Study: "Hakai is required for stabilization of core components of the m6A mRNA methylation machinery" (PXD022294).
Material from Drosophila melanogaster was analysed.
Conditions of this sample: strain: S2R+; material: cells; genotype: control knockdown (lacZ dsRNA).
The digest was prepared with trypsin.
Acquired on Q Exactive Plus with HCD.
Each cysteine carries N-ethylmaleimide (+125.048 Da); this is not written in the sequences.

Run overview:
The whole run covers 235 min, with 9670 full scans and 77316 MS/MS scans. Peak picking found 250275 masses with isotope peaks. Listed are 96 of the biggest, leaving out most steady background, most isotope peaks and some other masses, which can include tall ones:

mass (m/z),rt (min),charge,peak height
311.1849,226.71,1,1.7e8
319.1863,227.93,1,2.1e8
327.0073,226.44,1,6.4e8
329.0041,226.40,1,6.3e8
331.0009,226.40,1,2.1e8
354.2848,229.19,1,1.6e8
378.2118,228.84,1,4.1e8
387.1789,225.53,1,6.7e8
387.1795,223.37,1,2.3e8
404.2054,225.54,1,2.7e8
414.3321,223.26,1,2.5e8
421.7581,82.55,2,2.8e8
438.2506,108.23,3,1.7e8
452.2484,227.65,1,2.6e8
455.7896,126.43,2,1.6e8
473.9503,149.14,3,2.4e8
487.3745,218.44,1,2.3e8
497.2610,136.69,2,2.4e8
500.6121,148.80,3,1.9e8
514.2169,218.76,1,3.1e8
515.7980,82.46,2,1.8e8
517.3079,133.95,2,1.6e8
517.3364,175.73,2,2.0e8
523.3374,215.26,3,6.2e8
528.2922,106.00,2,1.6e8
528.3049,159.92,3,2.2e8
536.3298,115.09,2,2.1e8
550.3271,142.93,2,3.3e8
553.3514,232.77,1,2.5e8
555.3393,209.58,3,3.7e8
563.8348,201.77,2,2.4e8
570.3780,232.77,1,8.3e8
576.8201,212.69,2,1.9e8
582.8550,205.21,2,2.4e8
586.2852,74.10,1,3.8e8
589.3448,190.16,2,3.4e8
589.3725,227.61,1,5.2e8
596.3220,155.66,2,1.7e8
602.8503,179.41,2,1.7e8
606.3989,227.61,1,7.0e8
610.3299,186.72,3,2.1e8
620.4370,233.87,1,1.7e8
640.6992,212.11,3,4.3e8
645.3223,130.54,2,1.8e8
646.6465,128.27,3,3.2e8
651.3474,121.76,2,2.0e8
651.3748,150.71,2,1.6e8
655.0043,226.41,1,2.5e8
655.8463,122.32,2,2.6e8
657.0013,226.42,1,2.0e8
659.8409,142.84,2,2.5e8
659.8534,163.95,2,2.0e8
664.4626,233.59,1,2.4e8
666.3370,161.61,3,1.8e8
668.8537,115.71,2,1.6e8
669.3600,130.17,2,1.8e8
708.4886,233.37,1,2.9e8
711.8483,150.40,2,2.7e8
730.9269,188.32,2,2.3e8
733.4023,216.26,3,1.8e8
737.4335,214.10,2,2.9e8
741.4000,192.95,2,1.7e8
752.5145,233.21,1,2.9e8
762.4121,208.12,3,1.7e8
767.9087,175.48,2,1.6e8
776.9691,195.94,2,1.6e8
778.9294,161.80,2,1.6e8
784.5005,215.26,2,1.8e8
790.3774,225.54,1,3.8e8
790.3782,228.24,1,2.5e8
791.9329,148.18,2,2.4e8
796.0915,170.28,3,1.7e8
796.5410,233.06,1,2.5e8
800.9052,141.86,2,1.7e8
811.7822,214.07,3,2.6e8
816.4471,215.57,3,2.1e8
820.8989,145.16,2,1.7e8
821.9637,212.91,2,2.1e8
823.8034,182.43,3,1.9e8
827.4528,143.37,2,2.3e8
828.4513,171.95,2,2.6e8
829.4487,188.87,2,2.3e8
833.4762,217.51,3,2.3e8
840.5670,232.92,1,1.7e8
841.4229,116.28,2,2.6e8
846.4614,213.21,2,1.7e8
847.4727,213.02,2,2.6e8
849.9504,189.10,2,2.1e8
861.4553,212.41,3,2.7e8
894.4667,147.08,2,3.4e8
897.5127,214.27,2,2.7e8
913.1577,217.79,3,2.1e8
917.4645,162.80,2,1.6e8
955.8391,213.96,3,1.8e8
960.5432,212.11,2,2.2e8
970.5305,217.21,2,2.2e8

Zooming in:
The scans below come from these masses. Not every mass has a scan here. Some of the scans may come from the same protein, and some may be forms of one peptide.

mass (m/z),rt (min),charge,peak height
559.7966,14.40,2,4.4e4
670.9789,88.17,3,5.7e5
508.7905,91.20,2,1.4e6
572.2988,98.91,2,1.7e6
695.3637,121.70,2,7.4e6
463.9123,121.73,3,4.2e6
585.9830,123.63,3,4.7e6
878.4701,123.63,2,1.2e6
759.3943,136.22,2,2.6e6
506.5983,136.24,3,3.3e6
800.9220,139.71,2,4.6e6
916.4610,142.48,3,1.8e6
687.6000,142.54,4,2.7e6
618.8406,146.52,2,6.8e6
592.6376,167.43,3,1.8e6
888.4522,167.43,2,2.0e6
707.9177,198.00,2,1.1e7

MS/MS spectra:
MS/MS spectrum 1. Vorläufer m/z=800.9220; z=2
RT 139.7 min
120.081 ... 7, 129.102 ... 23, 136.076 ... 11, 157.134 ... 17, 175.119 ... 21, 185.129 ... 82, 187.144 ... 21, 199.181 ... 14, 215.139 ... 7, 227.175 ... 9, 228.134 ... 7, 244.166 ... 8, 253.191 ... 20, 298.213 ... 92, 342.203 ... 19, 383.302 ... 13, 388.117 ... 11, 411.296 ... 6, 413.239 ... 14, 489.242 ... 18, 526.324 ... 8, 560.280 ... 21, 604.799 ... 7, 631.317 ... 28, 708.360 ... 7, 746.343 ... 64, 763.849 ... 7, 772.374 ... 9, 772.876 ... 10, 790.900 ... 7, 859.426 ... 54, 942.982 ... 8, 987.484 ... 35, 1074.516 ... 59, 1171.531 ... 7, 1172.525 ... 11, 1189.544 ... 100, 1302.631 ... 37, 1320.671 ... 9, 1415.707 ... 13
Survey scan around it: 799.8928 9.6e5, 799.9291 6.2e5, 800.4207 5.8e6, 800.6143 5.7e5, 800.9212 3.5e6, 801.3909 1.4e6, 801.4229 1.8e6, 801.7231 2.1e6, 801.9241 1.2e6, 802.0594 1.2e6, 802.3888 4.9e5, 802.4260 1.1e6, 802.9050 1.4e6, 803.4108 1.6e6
Annotated peaks: 175.119: y1 +R | 489.242: y4 +NAE | 560.280: y5 +A | 631.317: y6 +A | 746.343: y7 +D | 859.426: y8 +L | 987.484: y9 +Q | 1074.516: y10 +S | 1189.544: y11 +D | 1302.631: y12 +L | 1415.707: y13 +L | 708.360: y13(2+) | 185.129: b2 +IA | 298.213: b3 +L | 411.296: b4 +L | 526.324: b5 +D | 1171.531: y11-H2O | 1172.525: y11-NH3 | 157.134: a2 | 383.302: a4 | 199.181: internal LL-CO | 227.175: internal LL | 342.203: internal LLD | 413.239: internal ALLD
Interpretation: IALLDSQLDAANAER selected as M+1 - 99%

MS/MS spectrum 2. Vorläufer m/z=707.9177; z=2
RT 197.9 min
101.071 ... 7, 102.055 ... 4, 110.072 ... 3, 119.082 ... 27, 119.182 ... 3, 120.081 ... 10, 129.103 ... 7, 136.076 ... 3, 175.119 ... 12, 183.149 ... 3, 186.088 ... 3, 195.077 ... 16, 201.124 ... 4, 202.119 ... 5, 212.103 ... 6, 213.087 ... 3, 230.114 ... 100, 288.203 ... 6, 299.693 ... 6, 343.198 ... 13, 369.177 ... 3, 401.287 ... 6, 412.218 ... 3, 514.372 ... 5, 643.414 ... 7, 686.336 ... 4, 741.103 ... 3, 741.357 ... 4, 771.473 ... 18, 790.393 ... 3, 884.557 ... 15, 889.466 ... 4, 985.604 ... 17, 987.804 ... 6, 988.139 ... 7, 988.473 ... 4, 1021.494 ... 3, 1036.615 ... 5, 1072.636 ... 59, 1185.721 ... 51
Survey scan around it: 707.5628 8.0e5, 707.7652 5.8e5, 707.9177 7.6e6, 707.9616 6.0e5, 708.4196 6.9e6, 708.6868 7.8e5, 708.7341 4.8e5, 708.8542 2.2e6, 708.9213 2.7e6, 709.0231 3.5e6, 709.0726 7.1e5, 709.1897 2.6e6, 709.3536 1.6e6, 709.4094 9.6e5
Annotated peaks: 175.119: y1 +R | 288.203: y2 +L | 401.287: y3 +L | 514.372: y4 +L | 643.414: y5 +E | 771.473: y6 +Q | 884.557: y7 +L | 985.604: y8 +T | 1072.636: y9 +S | 1185.721: y10 +I | 230.114: b2 +TQ | 343.198: b3 +I | 212.103: b2-H2O | 213.087: b2-NH3 | 412.218: b4-H2O | 202.119: a2 | 201.124: internal IS | 101.071: immonium Q | 102.055: immonium E
Interpretation: TQISTLQELLLR - 99%

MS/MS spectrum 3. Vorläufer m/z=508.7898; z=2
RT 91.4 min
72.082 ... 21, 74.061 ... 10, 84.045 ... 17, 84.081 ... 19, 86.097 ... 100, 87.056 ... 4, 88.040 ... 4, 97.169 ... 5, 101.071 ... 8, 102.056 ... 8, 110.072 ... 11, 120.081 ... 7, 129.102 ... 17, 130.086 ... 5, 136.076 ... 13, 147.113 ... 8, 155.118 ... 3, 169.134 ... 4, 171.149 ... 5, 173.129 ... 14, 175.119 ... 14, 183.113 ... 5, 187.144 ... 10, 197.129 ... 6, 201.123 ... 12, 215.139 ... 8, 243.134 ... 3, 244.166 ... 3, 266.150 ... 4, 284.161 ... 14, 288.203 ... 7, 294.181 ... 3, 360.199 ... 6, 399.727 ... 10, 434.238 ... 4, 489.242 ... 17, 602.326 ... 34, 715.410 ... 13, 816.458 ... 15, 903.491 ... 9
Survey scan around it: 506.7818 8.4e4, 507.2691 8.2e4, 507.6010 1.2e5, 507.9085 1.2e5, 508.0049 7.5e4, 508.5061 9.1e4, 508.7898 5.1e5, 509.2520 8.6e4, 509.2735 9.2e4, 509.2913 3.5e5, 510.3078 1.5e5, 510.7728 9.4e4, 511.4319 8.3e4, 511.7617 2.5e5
Annotated peaks: 175.119: y1 +R | 360.199: y3 +NA | 489.242: y4 +E | 602.326: y5 +L | 715.410: y6 +L | 816.458: y7 +T | 903.491: y8 +S | 201.123: b2 +LS | 399.727: y7-H2O(2+) | 183.113: b2-H2O | 284.161: b3-H2O | 173.129: a2 | 187.144: internal TL-CO | 197.129: internal TL-H2O | 215.139: internal TL | 243.134: internal LE | 74.061: immonium T | 84.045: immonium E-H2O | 86.097: immonium L/I | 87.056: immonium N | 102.056: immonium E
Interpretation: LSTLLENAR - 99%

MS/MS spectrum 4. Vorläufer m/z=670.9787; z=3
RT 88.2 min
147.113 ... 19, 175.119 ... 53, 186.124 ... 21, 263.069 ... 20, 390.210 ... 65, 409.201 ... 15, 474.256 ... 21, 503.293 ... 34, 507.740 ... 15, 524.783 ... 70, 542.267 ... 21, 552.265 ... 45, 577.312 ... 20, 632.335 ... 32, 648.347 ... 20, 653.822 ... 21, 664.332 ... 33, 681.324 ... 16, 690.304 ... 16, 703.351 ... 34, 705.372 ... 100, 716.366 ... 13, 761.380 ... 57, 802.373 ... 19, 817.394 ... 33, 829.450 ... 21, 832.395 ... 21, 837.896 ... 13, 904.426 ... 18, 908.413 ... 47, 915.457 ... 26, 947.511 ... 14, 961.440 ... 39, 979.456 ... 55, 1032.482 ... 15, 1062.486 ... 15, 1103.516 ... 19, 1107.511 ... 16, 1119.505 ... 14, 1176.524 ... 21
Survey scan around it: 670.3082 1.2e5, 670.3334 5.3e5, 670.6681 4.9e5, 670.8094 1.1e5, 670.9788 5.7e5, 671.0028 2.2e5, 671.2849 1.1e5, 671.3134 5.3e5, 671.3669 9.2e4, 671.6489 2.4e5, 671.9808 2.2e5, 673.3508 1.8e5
Annotated peaks: 175.119: y1 +R | 390.210: y3 +SQ | 503.293: y4 +I | 632.335: y5 +E | 761.380: y6 +E | 908.413: y7 +M[Oxidation] | 979.456: y8 +A | 1107.511: y9 +Q | 542.267: b5 | 817.394: b7 +QF | 409.201: b7(2+) | 904.426: b8 +S | 1032.482: b9 +Q | 1103.516: b10 +A | 552.265: b10(2+) | 690.304: b12(2+) +M[Oxidation]E | 915.457: y8-CH4SO | 961.440: y8-H2O | 1176.524: y10-H2O | 507.740: b9-H2O(2+)
Interpretation: RQGEAQFSQAM[Oxidation]EEISQR - 99%

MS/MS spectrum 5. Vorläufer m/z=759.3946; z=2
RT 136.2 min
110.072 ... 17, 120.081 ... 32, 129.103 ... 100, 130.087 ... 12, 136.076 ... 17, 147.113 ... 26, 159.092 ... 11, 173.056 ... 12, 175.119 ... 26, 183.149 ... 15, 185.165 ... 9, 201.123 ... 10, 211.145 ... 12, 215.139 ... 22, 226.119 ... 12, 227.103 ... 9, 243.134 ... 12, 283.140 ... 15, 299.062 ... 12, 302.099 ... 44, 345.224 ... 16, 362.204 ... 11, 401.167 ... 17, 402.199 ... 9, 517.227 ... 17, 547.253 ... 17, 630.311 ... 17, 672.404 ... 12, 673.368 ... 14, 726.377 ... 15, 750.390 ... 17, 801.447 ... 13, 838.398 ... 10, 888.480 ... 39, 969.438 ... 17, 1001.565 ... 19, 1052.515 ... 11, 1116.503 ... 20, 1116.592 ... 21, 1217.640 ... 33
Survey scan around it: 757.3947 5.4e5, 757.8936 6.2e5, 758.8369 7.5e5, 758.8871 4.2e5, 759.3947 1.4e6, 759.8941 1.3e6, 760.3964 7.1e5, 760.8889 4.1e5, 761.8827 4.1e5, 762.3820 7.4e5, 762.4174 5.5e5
Annotated peaks: 175.119: y1 +R | 345.224: y3 +VA | 672.404: y6 +VLD | 801.447: y7 +E | 888.480: y8 +S | 1001.565: y9 +L | 1116.592: y10 +D | 1217.640: y11 +T | 673.368: y12(2+) +K | 173.056: b2 +GD | 402.199: b4 +KT | 517.227: b5 +D | 630.311: b6 +L | 283.140: b3-H2O | 750.390: precursor-H2O(2+)
Interpretation: GDKTDLSEVLDVAR - 99%

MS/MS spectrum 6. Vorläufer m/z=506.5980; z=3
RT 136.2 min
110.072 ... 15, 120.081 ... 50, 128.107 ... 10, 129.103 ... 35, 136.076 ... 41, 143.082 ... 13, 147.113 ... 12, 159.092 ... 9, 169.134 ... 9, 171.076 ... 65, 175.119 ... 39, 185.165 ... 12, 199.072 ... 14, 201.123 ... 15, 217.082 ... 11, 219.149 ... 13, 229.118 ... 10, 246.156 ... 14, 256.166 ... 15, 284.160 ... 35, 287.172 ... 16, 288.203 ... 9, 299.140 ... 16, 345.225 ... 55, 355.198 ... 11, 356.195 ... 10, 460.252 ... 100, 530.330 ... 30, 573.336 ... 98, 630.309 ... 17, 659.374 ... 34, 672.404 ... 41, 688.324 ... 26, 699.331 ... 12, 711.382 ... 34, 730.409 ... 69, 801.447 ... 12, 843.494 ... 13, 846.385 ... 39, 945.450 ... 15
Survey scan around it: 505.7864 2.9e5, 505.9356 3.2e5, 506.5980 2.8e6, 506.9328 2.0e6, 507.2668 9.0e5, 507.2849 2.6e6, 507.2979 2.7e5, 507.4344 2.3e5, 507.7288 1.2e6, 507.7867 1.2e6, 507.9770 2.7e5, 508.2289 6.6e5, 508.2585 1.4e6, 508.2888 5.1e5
Same neutral mass as scan 5, in a different charge state and at about the same time. Shared peaks include that scan's b6, y1, y3, y6 and y7.
Annotated peaks: 175.119: y1 +R | 246.156: y2 +A | 345.225: y3 +V | 460.252: y4 +D | 573.336: y5 +L | 287.172: y5(2+) | 672.404: y6 +V | 801.447: y7 +E | 630.309: b6 | 846.385: b8 +SE | 945.450: b9 +V | 699.331: b7-H2O | 199.072: internal TD-H2O | 201.123: internal LS | 217.082: internal TD | 229.118: internal DL
Interpretation: GDKTDLSEVLDVAR - 99%

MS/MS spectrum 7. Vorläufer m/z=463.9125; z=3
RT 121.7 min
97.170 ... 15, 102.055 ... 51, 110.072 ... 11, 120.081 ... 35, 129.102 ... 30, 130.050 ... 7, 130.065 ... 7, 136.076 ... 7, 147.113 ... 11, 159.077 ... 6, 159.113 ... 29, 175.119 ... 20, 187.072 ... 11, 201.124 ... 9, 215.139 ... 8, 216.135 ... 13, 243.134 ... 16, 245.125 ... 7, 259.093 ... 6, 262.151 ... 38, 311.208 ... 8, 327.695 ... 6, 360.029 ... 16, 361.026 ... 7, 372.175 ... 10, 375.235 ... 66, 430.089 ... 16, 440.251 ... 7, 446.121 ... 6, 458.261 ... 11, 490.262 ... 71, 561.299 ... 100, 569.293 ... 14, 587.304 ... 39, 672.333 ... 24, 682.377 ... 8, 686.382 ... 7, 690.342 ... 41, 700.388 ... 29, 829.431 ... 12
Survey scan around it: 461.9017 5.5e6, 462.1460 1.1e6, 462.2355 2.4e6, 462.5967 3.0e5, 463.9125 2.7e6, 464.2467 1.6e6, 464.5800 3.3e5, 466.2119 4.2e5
Annotated peaks: 175.119: y1 +R | 262.151: y2 +S | 375.235: y3 +L | 490.262: y4 +D | 561.299: y5 +A | 690.342: y6 +E | 216.135: b2 +SK | 458.261: b4 +IE | 587.304: b5 +E | 700.388: b6 +L | 829.431: b7 +E | 245.125: y2-NH3 | 672.333: y6-H2O | 311.208: b3-H2O | 440.251: b4-H2O | 569.293: b5-H2O | 682.377: b6-H2O | 159.077: internal AD-CO | 187.072: internal AD | 201.124: internal LS | 215.139: internal IE-CO | 243.134: internal IE | 259.093: internal EE | 372.175: internal IEE | 102.055: immonium E
Interpretation: SKIEELEADLSR - 99%

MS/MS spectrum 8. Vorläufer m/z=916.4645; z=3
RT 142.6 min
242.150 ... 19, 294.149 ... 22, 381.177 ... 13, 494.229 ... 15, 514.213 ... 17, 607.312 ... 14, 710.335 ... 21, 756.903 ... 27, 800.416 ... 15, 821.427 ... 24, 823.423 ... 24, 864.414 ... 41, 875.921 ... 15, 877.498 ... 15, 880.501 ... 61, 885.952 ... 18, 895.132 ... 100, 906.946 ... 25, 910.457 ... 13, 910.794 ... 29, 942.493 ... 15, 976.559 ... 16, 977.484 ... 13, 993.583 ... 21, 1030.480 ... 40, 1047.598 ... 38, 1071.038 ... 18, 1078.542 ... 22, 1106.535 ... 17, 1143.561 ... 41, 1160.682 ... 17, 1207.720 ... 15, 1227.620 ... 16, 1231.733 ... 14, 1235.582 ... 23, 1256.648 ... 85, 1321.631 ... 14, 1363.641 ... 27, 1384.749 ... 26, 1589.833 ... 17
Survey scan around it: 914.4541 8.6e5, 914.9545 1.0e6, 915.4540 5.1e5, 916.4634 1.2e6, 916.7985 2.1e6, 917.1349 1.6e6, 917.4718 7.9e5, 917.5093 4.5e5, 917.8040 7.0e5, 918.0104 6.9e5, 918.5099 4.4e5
Annotated peaks: 294.149: y2 +M[Oxidation]K | 494.229: y4 +AE | 607.312: y5 +L | 864.414: y8 +GAE | 1106.535: y10 +EL | 1235.582: y11 +E | 1363.641: y12 +Q | 1030.480: b9 | 1143.561: b10 +L | 1256.648: b11 +L | 1384.749: b12 +K | 756.903: b13(2+) +Q | 821.427: b14(2+) +E | 885.952: b15(2+) +E | 942.493: b16(2+) +L | 1071.038: b19(2+) +GAE | 1227.620: b22(2+) +LAE | 800.416: y8-CH4SO | 895.132: precursor-CH4SO(3+) | 910.457: precursor-H2O(3+) | 910.794: precursor-NH3(3+) | 242.150: internal LGA
Interpretation: TSQEEREAVLLKQEELGAELAEM[Oxidation]K - 90%

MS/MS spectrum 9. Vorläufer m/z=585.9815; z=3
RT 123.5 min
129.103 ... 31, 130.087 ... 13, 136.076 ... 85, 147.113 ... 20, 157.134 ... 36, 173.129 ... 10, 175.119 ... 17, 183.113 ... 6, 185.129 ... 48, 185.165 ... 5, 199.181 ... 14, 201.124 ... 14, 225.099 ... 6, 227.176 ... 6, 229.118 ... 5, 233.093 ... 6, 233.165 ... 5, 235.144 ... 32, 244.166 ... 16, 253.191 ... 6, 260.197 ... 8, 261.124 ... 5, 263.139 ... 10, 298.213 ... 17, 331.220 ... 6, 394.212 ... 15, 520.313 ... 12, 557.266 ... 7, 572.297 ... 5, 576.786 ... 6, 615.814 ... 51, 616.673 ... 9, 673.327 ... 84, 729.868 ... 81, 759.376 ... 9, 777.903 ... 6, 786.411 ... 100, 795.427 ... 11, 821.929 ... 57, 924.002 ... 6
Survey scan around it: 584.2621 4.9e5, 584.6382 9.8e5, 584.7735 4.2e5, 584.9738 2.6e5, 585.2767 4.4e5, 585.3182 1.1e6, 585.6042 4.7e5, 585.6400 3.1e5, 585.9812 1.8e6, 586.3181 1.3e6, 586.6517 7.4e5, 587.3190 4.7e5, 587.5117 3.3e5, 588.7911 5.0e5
Annotated peaks: 175.119: y1 +R | 331.220: y2 +R | 394.212: y7(2+) | 572.297: y10(2+) +QLD | 615.814: y11(2+) +S | 673.327: y12(2+) +D | 729.868: y13(2+) +L | 786.411: y14(2+) +L | 821.929: y15(2+) +A | 185.129: b2 +IA | 298.213: b3 +L | 777.903: y14-NH3(2+) | 157.134: a2 | 199.181: internal LL-CO | 201.124: internal LD-CO | 227.176: internal LL | 229.118: internal LD
Interpretation: IALLDSQLDAANAERR - 99%

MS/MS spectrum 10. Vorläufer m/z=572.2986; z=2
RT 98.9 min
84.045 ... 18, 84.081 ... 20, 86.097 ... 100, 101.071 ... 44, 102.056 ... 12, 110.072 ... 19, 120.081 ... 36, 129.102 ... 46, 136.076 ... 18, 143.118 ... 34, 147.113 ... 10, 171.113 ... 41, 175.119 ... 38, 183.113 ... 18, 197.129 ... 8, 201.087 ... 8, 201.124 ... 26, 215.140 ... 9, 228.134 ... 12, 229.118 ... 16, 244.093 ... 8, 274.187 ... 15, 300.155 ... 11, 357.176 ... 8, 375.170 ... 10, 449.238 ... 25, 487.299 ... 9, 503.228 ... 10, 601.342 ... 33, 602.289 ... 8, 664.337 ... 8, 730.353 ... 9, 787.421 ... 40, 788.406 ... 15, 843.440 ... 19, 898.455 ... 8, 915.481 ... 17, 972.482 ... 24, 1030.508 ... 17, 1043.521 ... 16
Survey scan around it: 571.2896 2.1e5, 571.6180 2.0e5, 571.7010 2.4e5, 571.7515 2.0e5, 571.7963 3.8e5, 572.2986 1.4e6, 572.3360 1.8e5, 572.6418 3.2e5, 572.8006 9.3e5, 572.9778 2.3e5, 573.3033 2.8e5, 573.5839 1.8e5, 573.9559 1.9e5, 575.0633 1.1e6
Annotated peaks: 147.113: y1 +K | 375.170: y2 +C | 503.228: y3 +Q | 730.353: y5 +QV | 843.440: y6 +L | 972.482: y7 +E | 1043.521: y8 +A | 171.113: b2 +VA | 300.155: b3 +E | 129.102: y1-H2O | 143.118: a2 | 84.045: immonium E-H2O | 84.081: immonium K-NH3 | 86.097: immonium L/I | 101.071: immonium Q | 102.056: immonium E
Interpretation: VAELQVQCK selected as M+1 - 99%

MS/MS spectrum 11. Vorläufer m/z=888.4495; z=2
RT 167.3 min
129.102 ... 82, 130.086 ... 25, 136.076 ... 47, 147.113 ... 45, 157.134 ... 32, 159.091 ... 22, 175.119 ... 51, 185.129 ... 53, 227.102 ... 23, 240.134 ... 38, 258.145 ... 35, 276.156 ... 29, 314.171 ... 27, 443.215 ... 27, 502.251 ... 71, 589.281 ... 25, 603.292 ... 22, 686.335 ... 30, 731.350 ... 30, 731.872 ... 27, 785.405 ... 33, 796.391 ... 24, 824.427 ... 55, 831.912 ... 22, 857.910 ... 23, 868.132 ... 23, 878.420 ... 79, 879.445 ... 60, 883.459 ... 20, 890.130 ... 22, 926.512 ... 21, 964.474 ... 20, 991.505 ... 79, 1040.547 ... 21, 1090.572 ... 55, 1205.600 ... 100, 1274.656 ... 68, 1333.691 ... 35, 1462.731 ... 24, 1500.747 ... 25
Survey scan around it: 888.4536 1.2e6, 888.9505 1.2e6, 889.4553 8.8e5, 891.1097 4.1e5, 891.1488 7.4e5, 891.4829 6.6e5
Annotated peaks: 175.119: y1 +R | 603.292: y4 +SLC | 731.350: y5 +Q | 878.420: y6 +F | 991.505: y7 +L | 1090.572: y8 +V | 1205.600: y9 +D | 1333.691: y10 +K | 1462.731: y11 +E | 731.872: y11(2+) | 796.391: y12(2+) +E | 831.912: y13(2+) +A | 185.129: b2 +LA | 314.171: b3 +E | 443.215: b4 +E | 686.335: b6 +KD | 785.405: b7 +V | 157.134: a2 | 879.445: precursor-H2O(2+) | 240.134: internal EK-H2O | 258.145: internal EK
Interpretation: LAEEKDVLFQSLCR - 99%

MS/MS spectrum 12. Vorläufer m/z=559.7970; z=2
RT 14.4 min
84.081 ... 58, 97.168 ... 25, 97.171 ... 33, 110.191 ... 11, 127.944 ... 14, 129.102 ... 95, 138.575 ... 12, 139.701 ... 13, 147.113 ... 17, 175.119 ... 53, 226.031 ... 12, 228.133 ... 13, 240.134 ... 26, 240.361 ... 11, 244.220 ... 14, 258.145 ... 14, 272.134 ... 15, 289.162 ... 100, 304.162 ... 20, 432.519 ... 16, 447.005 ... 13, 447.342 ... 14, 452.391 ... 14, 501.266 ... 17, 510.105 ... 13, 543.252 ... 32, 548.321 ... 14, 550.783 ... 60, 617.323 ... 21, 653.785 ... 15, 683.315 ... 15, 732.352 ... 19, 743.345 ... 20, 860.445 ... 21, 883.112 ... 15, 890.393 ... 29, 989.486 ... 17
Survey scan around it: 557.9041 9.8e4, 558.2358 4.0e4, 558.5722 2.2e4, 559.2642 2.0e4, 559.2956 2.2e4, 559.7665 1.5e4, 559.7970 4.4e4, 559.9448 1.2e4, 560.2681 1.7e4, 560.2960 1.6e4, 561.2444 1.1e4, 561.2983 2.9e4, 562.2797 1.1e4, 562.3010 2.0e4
Annotated peaks: 175.119: y1 +R | 304.162: y2 +E | 617.323: y5 +ALE | 732.352: y6 +D | 860.445: y7 +K | 989.486: y8 +E | 258.145: b2 +KE | 501.266: b4 +KD | 240.134: b2-H2O | 550.783: precursor-NH3(2+) | 84.081: immonium K-NH3
Interpretation: KEKDALEER selected as M+1 - 99%

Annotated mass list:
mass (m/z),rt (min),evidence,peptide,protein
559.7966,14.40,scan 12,KEKDALEER selected as M+1,spdi
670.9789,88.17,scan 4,RQGEAQFSQAM[Oxidation]EEISQR,spdi
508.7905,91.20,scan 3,LSTLLENAR,spdi
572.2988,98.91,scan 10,VAELQVQCK selected as M+1,spdi
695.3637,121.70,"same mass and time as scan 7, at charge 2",SKIEELEADLSR,spdi
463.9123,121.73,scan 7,SKIEELEADLSR,spdi
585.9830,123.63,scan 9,IALLDSQLDAANAERR,spdi
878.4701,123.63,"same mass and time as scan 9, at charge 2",IALLDSQLDAANAERR,spdi
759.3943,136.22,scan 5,GDKTDLSEVLDVAR,spdi
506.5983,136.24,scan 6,GDKTDLSEVLDVAR,spdi
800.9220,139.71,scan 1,IALLDSQLDAANAER selected as M+1,spdi
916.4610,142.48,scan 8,TSQEEREAVLLKQEELGAELAEM[Oxidation]K,spdi
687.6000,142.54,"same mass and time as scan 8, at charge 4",TSQEEREAVLLKQEELGAELAEM[Oxidation]K,spdi
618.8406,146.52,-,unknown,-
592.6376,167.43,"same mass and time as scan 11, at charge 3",LAEEKDVLFQSLCR,spdi
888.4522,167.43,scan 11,LAEEKDVLFQSLCR,spdi
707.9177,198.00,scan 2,TQISTLQELLLR,spdi

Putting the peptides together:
- Scans 1, 2, 3, 4, 5, 6, 7, 8, 9, 10, 11 and 12: 11 peptides of FI18193p1 (spdi, Q0KHX7). These scans cover residues 433-446, 456-467, 491-514, 531-562, 569-612 and 680-688 of its 1094 residues.